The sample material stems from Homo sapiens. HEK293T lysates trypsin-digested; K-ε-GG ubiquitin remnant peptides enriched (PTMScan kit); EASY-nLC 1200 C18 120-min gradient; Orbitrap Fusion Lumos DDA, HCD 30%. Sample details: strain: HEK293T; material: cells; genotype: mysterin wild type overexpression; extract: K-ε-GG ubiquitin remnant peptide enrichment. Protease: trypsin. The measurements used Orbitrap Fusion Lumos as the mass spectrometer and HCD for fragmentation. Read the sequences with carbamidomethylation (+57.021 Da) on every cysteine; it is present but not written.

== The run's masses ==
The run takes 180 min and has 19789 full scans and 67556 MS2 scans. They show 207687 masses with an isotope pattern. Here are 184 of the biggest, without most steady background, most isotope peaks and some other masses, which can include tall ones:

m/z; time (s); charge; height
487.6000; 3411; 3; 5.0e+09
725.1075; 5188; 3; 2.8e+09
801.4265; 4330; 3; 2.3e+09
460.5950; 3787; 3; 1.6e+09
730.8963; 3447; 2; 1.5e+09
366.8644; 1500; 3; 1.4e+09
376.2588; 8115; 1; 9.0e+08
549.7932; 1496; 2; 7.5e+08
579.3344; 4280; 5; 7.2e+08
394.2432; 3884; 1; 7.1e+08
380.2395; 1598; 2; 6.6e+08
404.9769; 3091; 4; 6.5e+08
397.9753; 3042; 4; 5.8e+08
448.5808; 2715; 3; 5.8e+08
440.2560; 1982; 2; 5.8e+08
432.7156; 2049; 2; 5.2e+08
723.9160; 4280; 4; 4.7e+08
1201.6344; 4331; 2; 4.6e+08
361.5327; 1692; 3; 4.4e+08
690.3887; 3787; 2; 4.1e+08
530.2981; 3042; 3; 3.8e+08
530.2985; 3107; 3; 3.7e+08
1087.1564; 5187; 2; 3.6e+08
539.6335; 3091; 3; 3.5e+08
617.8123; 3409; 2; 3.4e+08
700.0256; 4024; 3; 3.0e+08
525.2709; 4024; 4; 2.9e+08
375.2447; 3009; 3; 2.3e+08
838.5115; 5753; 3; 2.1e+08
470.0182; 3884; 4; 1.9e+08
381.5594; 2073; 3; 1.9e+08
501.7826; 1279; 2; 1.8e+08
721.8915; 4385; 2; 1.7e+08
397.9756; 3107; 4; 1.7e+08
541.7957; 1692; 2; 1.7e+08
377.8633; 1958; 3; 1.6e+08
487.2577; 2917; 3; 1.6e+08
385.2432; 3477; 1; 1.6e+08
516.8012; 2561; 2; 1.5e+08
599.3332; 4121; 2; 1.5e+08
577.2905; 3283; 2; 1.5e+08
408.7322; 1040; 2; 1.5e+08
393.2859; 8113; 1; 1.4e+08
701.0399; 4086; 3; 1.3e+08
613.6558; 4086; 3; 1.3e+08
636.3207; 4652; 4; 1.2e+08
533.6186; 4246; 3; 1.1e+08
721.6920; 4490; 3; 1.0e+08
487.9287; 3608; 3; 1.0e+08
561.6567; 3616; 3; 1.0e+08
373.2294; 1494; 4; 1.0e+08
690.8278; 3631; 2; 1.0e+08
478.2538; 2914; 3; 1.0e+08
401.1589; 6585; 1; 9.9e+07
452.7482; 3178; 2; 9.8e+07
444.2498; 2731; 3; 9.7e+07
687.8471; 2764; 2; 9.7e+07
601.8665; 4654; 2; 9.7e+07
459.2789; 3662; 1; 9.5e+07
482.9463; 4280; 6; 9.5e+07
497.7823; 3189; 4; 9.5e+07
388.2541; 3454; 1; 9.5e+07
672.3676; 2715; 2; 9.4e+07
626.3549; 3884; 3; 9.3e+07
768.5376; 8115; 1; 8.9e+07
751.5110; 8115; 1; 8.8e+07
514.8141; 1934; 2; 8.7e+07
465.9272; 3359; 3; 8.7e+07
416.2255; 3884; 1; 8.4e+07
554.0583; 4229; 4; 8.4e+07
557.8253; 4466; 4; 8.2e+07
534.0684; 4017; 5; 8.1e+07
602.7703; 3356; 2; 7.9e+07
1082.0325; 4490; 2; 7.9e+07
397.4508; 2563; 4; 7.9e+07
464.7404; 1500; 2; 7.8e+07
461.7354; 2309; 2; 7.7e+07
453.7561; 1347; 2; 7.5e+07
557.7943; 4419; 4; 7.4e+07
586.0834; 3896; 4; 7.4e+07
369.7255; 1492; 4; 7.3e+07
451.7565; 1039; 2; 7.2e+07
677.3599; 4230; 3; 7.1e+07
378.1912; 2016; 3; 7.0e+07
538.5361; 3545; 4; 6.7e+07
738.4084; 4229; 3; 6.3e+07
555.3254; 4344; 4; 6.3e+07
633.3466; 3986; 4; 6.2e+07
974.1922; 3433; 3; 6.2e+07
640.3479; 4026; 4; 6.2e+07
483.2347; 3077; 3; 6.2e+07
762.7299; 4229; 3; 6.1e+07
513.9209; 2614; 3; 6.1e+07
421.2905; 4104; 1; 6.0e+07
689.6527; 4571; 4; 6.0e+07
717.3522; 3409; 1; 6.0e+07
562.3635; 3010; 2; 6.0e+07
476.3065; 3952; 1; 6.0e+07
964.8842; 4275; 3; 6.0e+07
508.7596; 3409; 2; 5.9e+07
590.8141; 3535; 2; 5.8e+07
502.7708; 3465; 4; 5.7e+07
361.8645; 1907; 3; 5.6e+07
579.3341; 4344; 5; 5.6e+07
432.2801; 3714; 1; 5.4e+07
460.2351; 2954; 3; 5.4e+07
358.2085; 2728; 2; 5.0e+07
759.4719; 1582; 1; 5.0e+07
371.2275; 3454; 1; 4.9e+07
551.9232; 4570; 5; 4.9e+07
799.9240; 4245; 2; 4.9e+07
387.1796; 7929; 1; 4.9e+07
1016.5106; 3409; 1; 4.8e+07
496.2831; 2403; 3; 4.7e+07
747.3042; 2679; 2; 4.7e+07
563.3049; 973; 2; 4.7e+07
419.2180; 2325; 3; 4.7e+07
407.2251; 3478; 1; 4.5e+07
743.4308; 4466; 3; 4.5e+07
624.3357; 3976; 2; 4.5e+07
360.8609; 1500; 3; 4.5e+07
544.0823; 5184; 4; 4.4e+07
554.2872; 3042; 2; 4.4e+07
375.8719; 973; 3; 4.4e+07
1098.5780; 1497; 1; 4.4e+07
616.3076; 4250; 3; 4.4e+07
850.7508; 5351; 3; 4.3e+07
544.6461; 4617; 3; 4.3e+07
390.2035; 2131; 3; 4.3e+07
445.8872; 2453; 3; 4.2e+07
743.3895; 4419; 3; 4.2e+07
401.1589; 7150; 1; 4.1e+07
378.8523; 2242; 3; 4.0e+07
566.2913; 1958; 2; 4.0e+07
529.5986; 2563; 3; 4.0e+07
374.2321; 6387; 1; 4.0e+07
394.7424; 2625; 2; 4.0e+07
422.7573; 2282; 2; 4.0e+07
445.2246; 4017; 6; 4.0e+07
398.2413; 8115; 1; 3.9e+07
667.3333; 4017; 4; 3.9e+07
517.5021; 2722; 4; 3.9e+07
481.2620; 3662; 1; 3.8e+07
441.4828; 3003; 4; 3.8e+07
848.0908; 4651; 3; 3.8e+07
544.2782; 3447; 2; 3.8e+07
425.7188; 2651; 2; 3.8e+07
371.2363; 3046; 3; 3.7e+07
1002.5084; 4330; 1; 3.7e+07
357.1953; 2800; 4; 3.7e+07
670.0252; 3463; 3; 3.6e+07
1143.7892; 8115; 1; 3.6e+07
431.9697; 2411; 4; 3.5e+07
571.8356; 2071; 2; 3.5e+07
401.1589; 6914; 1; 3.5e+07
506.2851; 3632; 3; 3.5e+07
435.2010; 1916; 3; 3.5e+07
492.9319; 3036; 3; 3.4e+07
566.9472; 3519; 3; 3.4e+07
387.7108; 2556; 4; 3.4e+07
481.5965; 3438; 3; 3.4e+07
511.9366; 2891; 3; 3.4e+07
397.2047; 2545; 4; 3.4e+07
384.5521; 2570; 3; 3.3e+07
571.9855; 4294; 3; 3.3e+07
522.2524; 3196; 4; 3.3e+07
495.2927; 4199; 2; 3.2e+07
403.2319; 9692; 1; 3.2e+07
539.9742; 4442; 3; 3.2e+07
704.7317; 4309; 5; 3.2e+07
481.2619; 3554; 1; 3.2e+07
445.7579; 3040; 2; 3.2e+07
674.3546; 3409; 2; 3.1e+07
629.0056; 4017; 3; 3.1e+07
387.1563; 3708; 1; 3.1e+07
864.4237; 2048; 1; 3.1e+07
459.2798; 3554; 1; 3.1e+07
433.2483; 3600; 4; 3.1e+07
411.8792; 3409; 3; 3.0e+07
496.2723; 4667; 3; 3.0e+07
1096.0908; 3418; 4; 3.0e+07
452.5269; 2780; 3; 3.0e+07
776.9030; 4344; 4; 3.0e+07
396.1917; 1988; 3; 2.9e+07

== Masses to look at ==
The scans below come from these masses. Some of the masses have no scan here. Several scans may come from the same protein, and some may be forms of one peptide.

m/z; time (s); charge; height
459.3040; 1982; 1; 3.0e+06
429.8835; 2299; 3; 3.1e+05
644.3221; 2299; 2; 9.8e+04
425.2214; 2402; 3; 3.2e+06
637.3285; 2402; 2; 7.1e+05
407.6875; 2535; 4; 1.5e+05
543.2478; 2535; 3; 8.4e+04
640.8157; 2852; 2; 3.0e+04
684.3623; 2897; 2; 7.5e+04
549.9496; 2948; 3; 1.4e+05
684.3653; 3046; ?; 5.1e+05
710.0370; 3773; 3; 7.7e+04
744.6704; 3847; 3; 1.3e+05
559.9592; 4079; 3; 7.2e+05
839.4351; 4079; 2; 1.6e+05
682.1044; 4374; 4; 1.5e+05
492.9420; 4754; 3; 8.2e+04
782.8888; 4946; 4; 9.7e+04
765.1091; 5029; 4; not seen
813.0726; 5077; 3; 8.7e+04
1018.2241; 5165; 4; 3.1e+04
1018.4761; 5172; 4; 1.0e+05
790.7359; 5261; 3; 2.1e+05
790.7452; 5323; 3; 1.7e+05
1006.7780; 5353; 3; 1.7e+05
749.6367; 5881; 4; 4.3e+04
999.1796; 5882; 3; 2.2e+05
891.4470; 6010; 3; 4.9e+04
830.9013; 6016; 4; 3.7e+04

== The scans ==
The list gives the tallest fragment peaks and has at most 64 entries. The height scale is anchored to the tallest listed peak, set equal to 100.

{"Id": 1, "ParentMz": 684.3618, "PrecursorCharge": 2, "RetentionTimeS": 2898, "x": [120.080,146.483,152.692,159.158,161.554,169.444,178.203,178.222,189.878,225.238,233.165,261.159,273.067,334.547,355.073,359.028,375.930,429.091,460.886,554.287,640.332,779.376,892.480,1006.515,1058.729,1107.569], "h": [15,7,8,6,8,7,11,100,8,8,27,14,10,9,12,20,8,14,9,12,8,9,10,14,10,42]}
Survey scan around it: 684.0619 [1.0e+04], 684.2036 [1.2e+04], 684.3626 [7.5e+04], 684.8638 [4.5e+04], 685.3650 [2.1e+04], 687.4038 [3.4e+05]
Peak annotations:
ion	m/z
y6	779.38
y7	892.48
y8	1006.52
y9	1107.57
y9++	554.29
b2	261.16
a2	233.17
immonium F	120.08
Putative peptide: LFTNLK(gg)DTSSK
Posterior probability: 80%
Alternatives: LFTNLKDTSSK(gg), 5%
Localization is not certain.
Source protein: Cyclin-G-associated kinase (GAK, O14976)

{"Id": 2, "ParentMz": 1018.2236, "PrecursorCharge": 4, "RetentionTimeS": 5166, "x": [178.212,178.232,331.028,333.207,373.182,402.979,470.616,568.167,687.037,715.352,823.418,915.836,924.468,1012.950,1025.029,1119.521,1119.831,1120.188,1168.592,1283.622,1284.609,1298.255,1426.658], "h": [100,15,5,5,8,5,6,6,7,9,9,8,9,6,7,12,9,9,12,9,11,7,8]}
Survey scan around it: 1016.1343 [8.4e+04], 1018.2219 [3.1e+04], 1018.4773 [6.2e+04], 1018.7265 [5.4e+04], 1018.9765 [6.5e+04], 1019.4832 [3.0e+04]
Peak annotations:
ion	m/z
y8	823.42
y9	924.47
y11	1168.59
y12	1283.62
b6	715.35
b19++	1119.52
Putative peptide: LNDPFQPFPGNDSPKEK(gg)DPEIFCDPFTSATTTTNK
Posterior probability: 30%
Alternatives: LNDPFQPFPGNDSPK(gg)EKDPEIFCDPFTSATTTTNK, 30%
Localization is not certain.
Source protein: Epidermal growth factor receptor substrate 15 (EPS15, P42566), if the peptide is right

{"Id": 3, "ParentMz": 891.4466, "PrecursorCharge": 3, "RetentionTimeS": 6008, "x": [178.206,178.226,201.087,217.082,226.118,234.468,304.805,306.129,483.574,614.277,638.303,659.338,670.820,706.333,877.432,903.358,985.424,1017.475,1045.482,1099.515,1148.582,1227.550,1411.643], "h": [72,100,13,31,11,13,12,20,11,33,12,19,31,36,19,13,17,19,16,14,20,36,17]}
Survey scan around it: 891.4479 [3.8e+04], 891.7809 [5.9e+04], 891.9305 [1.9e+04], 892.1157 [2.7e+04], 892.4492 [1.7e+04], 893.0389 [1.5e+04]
Peak annotations:
ion	m/z
y3	306.13
y7	877.43
y10	1148.58
b8	985.42
b10	1227.55
y2-H2O	201.09
Putative peptide: LNQQEQEDLELAIALSK(gg)SEISEA
Posterior probability: 90%
Alternatives: none
Source protein: Epidermal growth factor receptor substrate 15 (EPS15, P42566)

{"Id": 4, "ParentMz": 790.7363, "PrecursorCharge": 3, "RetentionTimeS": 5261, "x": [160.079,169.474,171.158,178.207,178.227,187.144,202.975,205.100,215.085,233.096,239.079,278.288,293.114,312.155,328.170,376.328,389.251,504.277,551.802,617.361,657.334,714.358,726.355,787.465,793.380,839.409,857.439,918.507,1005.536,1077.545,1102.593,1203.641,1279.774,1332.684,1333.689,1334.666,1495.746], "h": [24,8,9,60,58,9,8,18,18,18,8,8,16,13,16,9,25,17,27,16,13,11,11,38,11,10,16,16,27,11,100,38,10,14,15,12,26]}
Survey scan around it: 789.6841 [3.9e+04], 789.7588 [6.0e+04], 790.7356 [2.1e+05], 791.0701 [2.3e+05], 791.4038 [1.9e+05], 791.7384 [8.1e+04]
Peak annotations:
ion	m/z
y2	389.25
y3	504.28
y4	617.36
y6	787.47
y7	918.51
y8	1005.54
y9	1102.59
y9++	551.80
y10	1203.64
y11	1332.68
y12	1495.75
b2	233.10
b2-H2O	215.09
b3-H2O	328.17
b6-H2O	657.33
b8-H2O	857.44
a2	205.10
YE internal	293.11
y11 M+1	1333.69
Putative peptide: MTLDTLSIYETPSMGLLDK(gg)K
Posterior probability: 99%
Alternatives: none
Source protein: Eukaryotic translation initiation factor 3 subunit B (EIF3B, P55884)

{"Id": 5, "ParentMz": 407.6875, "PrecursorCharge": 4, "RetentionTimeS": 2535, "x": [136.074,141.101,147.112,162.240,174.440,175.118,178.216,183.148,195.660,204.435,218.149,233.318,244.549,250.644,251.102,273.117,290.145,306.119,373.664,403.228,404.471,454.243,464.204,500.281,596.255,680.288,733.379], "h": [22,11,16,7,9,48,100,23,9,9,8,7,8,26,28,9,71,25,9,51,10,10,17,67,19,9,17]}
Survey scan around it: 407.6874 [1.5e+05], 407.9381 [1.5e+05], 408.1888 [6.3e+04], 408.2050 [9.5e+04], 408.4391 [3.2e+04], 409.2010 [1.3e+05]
Peak annotations:
ion	m/z
y1	175.12
y2	290.15
y3	403.23
y4	500.28
y4++	250.64
y2-NH3	273.12
b3-H2O	306.12
Putative peptide: EGHWSK(gg)ECPIDR
Posterior probability: 90%
Alternatives: none
Source protein: RNA-binding protein 4 (RBM4, Q9BWF3)

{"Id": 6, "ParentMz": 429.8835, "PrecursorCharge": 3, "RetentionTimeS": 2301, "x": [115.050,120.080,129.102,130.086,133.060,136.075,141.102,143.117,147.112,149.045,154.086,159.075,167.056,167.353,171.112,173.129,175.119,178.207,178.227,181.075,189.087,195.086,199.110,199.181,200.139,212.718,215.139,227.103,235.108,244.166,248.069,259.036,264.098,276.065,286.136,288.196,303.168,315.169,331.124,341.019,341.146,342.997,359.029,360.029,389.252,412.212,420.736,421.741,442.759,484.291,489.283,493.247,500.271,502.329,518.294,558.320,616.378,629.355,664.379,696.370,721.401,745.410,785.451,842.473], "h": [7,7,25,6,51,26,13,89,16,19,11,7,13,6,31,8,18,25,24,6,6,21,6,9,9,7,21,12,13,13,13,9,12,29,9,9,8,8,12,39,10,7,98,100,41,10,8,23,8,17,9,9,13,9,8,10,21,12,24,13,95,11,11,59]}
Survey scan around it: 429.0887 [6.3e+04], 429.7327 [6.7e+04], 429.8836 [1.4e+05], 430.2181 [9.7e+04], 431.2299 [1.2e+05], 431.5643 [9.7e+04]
Peak annotations:
ion	m/z
y1	147.11
y2	389.25
y3	502.33
y4	616.38
y5	745.41
y6	842.47
y6++	421.74
b2	171.11
b3	286.14
y1-H2O	129.10
y1-NH3	130.09
y7-NH3++	493.25
a2	143.12
PEN internal	341.15
PENIK(gg) internal	696.37
Putative peptide: AVDCPENIK(gg)K
Posterior probability: 99%
Alternatives: none
Source protein: Serine/threonine-protein kinase Chk1 (CHEK1, O14757)

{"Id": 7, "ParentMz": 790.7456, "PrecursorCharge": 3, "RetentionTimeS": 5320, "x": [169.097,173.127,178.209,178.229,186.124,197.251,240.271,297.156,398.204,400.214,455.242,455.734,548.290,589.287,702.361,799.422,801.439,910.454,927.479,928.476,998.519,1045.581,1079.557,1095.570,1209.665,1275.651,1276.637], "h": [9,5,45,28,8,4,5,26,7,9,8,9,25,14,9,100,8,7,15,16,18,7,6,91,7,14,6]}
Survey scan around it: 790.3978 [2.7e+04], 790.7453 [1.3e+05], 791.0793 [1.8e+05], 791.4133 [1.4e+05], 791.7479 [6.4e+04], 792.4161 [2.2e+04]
Peak annotations:
ion	m/z
y4	589.29
y5	702.36
y6	799.42
y6++	400.21
y7	927.48
y8	998.52
y9	1095.57
y9++	548.29
b8	928.48
b11	1275.65
b8-H2O	910.45
b8-H2O++	455.73
PA internal	169.10
PAQ internal	297.16
Putative peptide: ETGGVEK(gg)LFSLPAQPLWNNR
Posterior probability: 90%
Alternatives: none
Source protein: Double-strand-break repair protein rad21 homolog (RAD21, O60216)

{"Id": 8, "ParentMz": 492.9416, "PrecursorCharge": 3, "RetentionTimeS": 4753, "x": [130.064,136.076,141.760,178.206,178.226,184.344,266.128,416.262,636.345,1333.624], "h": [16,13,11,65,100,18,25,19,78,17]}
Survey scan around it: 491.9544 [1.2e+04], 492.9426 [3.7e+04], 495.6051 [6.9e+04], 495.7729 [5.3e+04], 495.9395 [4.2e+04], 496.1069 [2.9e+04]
Peak annotations:
ion	m/z
y3	416.26
y5	636.35
immonium Y	136.08
Putative peptide: LK(gg)WWIGYLQR
Posterior probability: 60%
Alternatives: none
Source protein: Inactive ubiquitin thioesterase OTULINL (OTULINL, Q9NUU6), if the peptide is right

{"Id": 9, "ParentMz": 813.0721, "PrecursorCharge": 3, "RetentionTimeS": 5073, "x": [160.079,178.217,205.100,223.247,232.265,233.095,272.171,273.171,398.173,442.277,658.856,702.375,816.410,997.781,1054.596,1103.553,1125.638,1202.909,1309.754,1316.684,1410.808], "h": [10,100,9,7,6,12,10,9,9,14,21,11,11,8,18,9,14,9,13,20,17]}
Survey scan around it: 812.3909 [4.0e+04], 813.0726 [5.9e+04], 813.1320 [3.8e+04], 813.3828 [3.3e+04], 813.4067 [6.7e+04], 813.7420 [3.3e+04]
Peak annotations:
ion	m/z
y4	442.28
y9	1054.60
y10	1125.64
y12	1309.75
y13	1410.81
b2	233.10
a2	205.10
Putative peptide: MTDGYSGSDLTALAK(gg)DAALGPIR
Posterior probability: 90%
Alternatives: none
Source protein: Spastin (SPAST, Q9UBP0)

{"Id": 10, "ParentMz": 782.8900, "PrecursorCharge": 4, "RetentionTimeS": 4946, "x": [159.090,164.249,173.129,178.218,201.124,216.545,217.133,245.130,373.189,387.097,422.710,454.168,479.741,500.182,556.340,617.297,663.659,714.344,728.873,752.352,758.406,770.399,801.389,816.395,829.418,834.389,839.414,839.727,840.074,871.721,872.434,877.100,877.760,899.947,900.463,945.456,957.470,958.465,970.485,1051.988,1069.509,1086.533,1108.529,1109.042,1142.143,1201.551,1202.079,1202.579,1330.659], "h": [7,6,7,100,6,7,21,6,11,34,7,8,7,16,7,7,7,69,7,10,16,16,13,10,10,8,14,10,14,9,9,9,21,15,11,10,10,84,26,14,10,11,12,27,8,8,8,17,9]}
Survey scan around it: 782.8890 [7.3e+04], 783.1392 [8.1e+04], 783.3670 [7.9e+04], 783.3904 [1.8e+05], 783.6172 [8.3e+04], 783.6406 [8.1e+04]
Peak annotations:
ion	m/z
y6	617.30
y7	714.34
y9	958.47
y9++	479.74
y10	1086.53
y12	1330.66
b2	201.12
b5	556.34
b7	758.41
b9	970.49
b12++	728.87
b15++	899.95
y10-NH3	1069.51
a2	173.13
PFQ internal	373.19
PFK(gg)LND internal	829.42
Putative peptide: SINKLDSPDPFK(gg)LNDPFQPFPGNDSPK
Posterior probability: 90%
Alternatives: none
Source protein: Epidermal growth factor receptor substrate 15 (EPS15, P42566)

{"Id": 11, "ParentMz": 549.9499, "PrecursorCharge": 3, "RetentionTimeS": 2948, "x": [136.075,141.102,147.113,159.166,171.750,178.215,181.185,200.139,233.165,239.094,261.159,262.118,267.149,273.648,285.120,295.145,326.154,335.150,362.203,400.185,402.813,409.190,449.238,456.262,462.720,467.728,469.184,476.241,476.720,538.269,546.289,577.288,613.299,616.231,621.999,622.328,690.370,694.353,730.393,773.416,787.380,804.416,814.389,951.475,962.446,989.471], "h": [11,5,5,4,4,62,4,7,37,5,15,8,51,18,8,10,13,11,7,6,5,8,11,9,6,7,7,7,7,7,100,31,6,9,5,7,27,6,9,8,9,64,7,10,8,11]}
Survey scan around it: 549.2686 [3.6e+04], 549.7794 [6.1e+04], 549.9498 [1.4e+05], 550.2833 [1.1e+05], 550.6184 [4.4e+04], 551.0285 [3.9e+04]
Peak annotations:
ion	m/z
y1	147.11
y3	362.20
y4	449.24
y5	546.29
y5++	273.65
y7	773.42
b2	261.16
b7	989.47
a2	233.17
PSSQ internal	400.19
Putative peptide: LFENK(gg)ENLPSSQK
Posterior probability: 99%
Alternatives: none
Source protein: NEDD4-binding protein 1 (N4BP1, O75113)

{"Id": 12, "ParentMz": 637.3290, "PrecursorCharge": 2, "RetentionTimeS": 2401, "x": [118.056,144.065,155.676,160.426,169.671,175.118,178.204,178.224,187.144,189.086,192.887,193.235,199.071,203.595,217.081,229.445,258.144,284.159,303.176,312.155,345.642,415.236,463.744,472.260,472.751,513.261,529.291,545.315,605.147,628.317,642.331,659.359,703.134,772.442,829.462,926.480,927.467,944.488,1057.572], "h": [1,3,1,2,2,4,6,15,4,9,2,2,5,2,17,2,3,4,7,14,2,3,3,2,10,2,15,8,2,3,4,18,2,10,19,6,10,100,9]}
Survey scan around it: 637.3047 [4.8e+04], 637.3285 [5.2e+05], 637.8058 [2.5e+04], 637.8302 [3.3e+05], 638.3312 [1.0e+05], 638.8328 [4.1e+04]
Peak annotations:
ion	m/z
y1	175.12
y4	545.32
y5	659.36
y7	829.46
y7++	415.24
y8	944.49
y8++	472.75
y9	1057.57
y9++	529.29
b2	217.08
y5-NH3	642.33
y8-H2O	926.48
y8-NH3	927.47
y8-H2O++	463.74
b2-H2O	199.07
b3-H2O	312.16
a2	189.09
prec-H2O++	628.32
Putative peptide: ESLDAVNVRDR
Posterior probability: 75%
Alternatives: none

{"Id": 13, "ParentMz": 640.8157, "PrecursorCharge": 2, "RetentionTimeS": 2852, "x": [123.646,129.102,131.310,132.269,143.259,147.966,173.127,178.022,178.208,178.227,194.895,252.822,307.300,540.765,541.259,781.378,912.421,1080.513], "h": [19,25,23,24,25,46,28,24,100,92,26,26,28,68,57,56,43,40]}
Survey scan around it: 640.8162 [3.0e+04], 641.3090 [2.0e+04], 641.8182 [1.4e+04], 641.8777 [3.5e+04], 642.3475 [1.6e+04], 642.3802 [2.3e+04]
Peak annotations:
ion	m/z
y5	781.38
y6	912.42
y8	1080.51
y8++	540.77
a2	173.13
Putative peptide: LSPAMGCK(gg)FR
Posterior probability: 90%
Alternatives: none
Source protein: Fibronectin type-III domain-containing protein 3A (FNDC3A, Q9Y2H6)

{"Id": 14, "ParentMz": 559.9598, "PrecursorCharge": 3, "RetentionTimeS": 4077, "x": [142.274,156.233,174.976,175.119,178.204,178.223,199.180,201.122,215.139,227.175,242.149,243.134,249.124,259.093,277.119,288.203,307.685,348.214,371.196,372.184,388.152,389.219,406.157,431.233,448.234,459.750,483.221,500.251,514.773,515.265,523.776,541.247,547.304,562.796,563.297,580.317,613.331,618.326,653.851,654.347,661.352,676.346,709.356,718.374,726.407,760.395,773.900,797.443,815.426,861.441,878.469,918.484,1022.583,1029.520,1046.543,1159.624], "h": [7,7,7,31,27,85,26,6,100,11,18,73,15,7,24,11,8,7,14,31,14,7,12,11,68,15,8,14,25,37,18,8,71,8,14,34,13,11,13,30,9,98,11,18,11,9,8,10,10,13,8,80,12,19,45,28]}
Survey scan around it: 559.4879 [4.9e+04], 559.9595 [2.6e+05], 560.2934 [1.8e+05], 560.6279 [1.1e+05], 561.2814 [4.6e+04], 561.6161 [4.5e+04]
Peak annotations:
ion	m/z
y1	175.12
y2	288.20
y3	448.23
y4	547.30
y5	676.35
y6	918.48
y6++	459.75
y7	1046.54
y7++	523.78
y8	1159.62
y8++	580.32
y9++	653.85
y10++	718.37
b2	243.13
b6	760.40
y7-NH3	1029.52
y7-H2O++	514.77
y7-NH3++	515.27
a2	215.14
LQ internal	242.15
EF-CO internal	249.12
EE internal	259.09
EF internal	277.12
FLQ internal	389.22
QK(gg)E internal	500.25
LQK(gg)E internal	613.33
Putative peptide: LEEFLQK(gg)EVCLR
Posterior probability: 99%
Alternatives: none
Source protein: NEDD4-binding protein 1 (N4BP1, O75113)

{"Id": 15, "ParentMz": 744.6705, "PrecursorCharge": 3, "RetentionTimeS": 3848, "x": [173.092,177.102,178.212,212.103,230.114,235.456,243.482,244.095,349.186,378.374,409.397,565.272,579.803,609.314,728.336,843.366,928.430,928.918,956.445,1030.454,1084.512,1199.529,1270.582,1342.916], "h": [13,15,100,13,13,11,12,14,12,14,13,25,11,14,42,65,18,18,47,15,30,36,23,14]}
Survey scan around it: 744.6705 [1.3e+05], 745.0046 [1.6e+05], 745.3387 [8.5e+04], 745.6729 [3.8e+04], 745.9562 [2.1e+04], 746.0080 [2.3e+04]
Peak annotations:
ion	m/z
y4	565.27
y5	728.34
y6	843.37
y7	956.45
y8	1084.51
y9	1199.53
y10	1270.58
y17++	1030.45
b2	173.09
b3	230.11
b3-H2O	212.10
DQ internal	244.10
Putative peptide: ATGFDGGNK(gg)ADQLDYENFR
Posterior probability: 99%
Alternatives: none
Source protein: THO complex subunit 2 (THOC2, Q8NI27)

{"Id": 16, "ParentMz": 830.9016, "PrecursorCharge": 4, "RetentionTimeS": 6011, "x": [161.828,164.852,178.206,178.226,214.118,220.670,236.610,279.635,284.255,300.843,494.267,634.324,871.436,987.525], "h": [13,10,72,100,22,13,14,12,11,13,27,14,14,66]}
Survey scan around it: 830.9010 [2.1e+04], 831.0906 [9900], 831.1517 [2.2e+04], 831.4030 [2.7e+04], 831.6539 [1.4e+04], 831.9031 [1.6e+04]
Peak annotations:
ion	m/z
y7	987.53
y7++	494.27
b2	214.12
Putative peptide: VNLFTDFDKYMTISDEWDIPEK(gg)QPFK
Posterior probability: 45%
Alternatives: VNLFTDFDKYMTISDEWDIPEKQPFK(gg), 15%
Localization is not certain.
Source protein: Eukaryotic translation initiation factor 3 subunit B (EIF3B, P55884), if the peptide is right

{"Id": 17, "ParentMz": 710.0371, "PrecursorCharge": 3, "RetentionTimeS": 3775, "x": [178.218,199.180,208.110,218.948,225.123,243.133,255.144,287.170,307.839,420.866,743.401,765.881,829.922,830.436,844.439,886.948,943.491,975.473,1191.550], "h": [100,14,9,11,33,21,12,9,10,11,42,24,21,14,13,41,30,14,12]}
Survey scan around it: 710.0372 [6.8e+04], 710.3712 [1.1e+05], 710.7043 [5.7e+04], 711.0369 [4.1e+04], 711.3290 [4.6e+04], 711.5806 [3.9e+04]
Peak annotations:
ion	m/z
y6	743.40
y7	844.44
y8	975.47
y10	1191.55
y12++	765.88
y13++	829.92
y14++	886.95
y15++	943.49
b2	243.13
b2-H2O	225.12
Putative peptide: (ac)-SLLNKPK(gg)SEMTPEELQK
Posterior probability: 65%
Alternatives: (ac)-SLLNK(gg)PKSEMTPEELQK, 35%
Localization is not certain.
Source protein: Small nuclear ribonucleoprotein Sm D2 (SNRPD2, P62316)

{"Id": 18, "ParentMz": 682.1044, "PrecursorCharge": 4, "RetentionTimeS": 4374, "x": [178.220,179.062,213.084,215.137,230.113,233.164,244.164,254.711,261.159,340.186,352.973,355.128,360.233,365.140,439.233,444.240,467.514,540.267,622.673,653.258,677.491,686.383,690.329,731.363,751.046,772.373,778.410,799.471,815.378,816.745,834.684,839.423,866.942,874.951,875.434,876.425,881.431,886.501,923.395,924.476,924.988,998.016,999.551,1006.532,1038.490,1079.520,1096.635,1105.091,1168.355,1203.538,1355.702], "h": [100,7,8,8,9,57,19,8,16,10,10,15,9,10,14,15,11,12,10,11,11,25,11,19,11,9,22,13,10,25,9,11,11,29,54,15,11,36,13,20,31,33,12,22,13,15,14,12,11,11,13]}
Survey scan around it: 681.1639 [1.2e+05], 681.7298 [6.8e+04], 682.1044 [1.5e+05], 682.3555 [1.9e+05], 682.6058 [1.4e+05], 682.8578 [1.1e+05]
Peak annotations: -
Putative peptide: unassigned

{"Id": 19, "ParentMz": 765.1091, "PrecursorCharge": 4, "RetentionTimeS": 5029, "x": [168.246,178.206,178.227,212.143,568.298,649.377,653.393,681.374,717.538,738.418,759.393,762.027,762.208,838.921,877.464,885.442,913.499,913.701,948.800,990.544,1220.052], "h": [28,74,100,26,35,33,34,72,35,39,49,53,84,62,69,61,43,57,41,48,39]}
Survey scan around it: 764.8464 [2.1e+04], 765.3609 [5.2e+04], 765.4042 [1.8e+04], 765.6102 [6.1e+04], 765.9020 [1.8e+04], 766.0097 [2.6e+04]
Peak annotations:
ion	m/z
y12++	838.92
b5	568.30
b6	681.37
Putative peptide: IPLEDIPEDDDECSAWLHK(gg)LYQEK
Posterior probability: 50%
Alternatives: IPLEDIPEDDDECSAWLHKLYQEK(gg), 10%
Localization is not certain.
Source protein: 1-acyl-sn-glycerol-3-phosphate acyltransferase delta (AGPAT4, Q9NRZ5), if the peptide is right

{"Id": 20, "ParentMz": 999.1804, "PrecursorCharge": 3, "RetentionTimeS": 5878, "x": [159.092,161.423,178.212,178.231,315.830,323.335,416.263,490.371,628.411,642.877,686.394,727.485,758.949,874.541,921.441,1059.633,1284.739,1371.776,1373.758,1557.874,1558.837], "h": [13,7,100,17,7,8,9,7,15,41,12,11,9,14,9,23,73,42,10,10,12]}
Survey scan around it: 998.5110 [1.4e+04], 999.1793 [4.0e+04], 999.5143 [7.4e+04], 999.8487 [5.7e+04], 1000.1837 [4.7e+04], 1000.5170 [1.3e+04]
Peak annotations:
ion	m/z
y4	416.26
y6	628.41
y7	727.49
y8	874.54
y10	1059.63
y12	1284.74
y12++	642.88
y13	1371.78
y13++	686.39
y14	1557.87
immonium W	159.09
Putative peptide: MFDK(gg)QQANTIFWSPQGQFVVLAGLR
Posterior probability: 90%
Alternatives: none
Source protein: Eukaryotic translation initiation factor 3 subunit B (EIF3B, P55884)

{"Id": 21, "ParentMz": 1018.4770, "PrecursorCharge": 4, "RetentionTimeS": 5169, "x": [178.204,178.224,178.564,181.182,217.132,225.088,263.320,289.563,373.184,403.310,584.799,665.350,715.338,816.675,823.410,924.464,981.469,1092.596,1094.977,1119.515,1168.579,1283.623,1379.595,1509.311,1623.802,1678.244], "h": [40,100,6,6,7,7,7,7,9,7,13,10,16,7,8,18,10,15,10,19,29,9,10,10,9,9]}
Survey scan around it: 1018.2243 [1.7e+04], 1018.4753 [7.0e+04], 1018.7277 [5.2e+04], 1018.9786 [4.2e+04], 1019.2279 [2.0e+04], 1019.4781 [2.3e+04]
Peak annotations:
ion	m/z
y6	665.35
y8	823.41
y9	924.46
y11	1168.58
y11++	584.80
y12	1283.62
y29++	1678.24
b6	715.34
b19++	1119.52
PFQ internal	373.18
Putative peptide: LNDPFQPFPGNDSPKEK(gg)DPEIFCDPFTSATTTTNK isolated at M+1
Posterior probability: 30%
Alternatives: LNDPFQPFPGNDSPK(gg)EKDPEIFCDPFTSATTTTNK isolated at M+1, 30%
Localization is not certain.
Source protein: Epidermal growth factor receptor substrate 15 (EPS15, P42566), if the peptide is right

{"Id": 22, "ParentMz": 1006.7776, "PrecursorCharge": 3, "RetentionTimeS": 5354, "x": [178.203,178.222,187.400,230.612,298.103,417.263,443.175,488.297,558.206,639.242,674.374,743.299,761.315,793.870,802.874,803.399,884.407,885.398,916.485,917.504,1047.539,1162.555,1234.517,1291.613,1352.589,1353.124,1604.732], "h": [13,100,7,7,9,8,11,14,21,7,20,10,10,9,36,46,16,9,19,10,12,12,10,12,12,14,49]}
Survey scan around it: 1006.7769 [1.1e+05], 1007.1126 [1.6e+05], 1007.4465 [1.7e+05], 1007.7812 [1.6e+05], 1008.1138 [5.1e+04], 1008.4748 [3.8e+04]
Peak annotations:
ion	m/z
y2	417.26
y3	488.30
y4	674.37
y6	916.49
y7	1047.54
y8	1162.56
y9	1291.61
y12	1604.73
y12++	802.87
y13++	884.41
b7	761.32
y12-H2O++	793.87
b3-H2O	298.10
b7-H2O	743.30
b12-NH3	1234.52
PSEE internal	443.18
PSEED internal	558.21
Putative peptide: EADPSNFANFSAYPSEEDMIEWAK(gg)R
Posterior probability: 90%
Alternatives: none
Source protein: Epidermal growth factor receptor substrate 15 (EPS15, P42566)

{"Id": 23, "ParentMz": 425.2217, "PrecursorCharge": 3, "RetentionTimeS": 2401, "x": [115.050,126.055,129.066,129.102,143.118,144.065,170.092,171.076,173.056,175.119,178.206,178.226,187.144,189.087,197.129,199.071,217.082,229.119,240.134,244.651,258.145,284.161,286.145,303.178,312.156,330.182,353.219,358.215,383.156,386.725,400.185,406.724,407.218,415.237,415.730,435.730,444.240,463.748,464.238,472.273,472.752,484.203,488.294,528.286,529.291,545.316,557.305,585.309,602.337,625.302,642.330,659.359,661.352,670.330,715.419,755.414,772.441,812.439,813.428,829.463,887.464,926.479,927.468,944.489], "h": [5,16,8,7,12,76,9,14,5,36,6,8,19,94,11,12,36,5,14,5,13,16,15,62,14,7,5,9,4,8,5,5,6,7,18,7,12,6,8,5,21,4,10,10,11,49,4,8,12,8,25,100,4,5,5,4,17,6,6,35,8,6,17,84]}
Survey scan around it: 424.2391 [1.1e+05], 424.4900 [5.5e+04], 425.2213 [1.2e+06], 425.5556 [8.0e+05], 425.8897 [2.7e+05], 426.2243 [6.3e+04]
Peak annotations:
ion	m/z
y1	175.12
y4	545.32
y5	659.36
y5++	330.18
y7	829.46
y7++	415.24
y8	944.49
y8++	472.75
y9++	529.29
b2	217.08
y4-NH3	528.29
y5-NH3	642.33
y7-NH3	812.44
y7-NH3++	406.72
y8-H2O	926.48
y8-NH3	927.47
y8-H2O++	463.75
y8-NH3++	464.24
b2-H2O	199.07
b3-H2O	312.16
a2	189.09
LD internal	229.12
DAVN internal	400.19
Putative peptide: ESLDAVNVRDR
Posterior probability: 65%
Alternatives: ELSDAVNVRDR, 5%
These differ by one swap of neighbours.

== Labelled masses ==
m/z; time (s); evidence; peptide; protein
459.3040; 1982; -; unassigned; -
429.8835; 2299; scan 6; AVDCPENIK(gg)K; CHEK1
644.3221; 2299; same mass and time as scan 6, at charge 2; AVDCPENIK(gg)K; CHEK1
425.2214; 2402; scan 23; ESLDAVNVRDR (uncertain); -
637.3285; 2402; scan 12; ESLDAVNVRDR (uncertain); -
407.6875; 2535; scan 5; EGHWSK(gg)ECPIDR; RBM4
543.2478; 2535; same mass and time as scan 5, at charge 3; EGHWSK(gg)ECPIDR; RBM4
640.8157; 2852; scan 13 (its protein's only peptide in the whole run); LSPAMGCK(gg)FR; FNDC3A (rests on one peptide)
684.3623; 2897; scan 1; LFTNLK(gg)DTSSK (site uncertain); GAK
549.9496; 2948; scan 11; LFENK(gg)ENLPSSQK; N4BP1
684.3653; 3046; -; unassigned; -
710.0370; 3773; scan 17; (ac)-SLLNKPK(gg)SEMTPEELQK (site uncertain); SNRPD2
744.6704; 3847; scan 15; ATGFDGGNK(gg)ADQLDYENFR; THOC2
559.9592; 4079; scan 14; LEEFLQK(gg)EVCLR; N4BP1
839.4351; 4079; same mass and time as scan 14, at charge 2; LEEFLQK(gg)EVCLR; N4BP1
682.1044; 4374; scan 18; unassigned; -
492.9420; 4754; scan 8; LK(gg)WWIGYLQR (uncertain); OTULINL, if the peptide is right
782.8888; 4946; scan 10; SINKLDSPDPFK(gg)LNDPFQPFPGNDSPK; EPS15
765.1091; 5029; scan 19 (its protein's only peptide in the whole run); IPLEDIPEDDDECSAWLHK(gg)LYQEK (only a guess); AGPAT4, if the peptide is right (rests on one peptide)
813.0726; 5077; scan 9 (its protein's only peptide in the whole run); MTDGYSGSDLTALAK(gg)DAALGPIR; SPAST (rests on one peptide)
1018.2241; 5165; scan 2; LNDPFQPFPGNDSPKEK(gg)DPEIFCDPFTSATTTTNK (only a guess); EPS15, if the peptide is right
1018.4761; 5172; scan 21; LNDPFQPFPGNDSPKEK(gg)DPEIFCDPFTSATTTTNK isolated at M+1 (only a guess); EPS15, if the peptide is right
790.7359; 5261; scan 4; MTLDTLSIYETPSMGLLDK(gg)K; EIF3B
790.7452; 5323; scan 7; ETGGVEK(gg)LFSLPAQPLWNNR; RAD21
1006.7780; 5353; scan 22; EADPSNFANFSAYPSEEDMIEWAK(gg)R; EPS15
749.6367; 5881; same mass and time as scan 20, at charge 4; MFDK(gg)QQANTIFWSPQGQFVVLAGLR; EIF3B
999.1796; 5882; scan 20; MFDK(gg)QQANTIFWSPQGQFVVLAGLR; EIF3B
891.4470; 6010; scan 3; LNQQEQEDLELAIALSK(gg)SEISEA; EPS15
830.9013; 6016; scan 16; VNLFTDFDKYMTISDEWDIPEK(gg)QPFK (only a guess); EIF3B, if the peptide is right

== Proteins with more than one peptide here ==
- Scans 3, 10 and 22: 3 peptides of Epidermal growth factor receptor substrate 15 (EPS15, P42566). These scans cover residues 790-816, 837-861 and 874-896 of its 896 residues. Scans 2 and 21 may belong here too.
- Scans 4 and 20: 2 peptides of Eukaryotic translation initiation factor 3 subunit B (EIF3B, P55884). These scans cover residues 441-460 and 605-629 of its 814 residues. Scan 16 may belong here too.
- Scans 11 and 14: 2 peptides of NEDD4-binding protein 1 (N4BP1, O75113). These scans cover residues 140-152 and 767-778 of its 896 residues.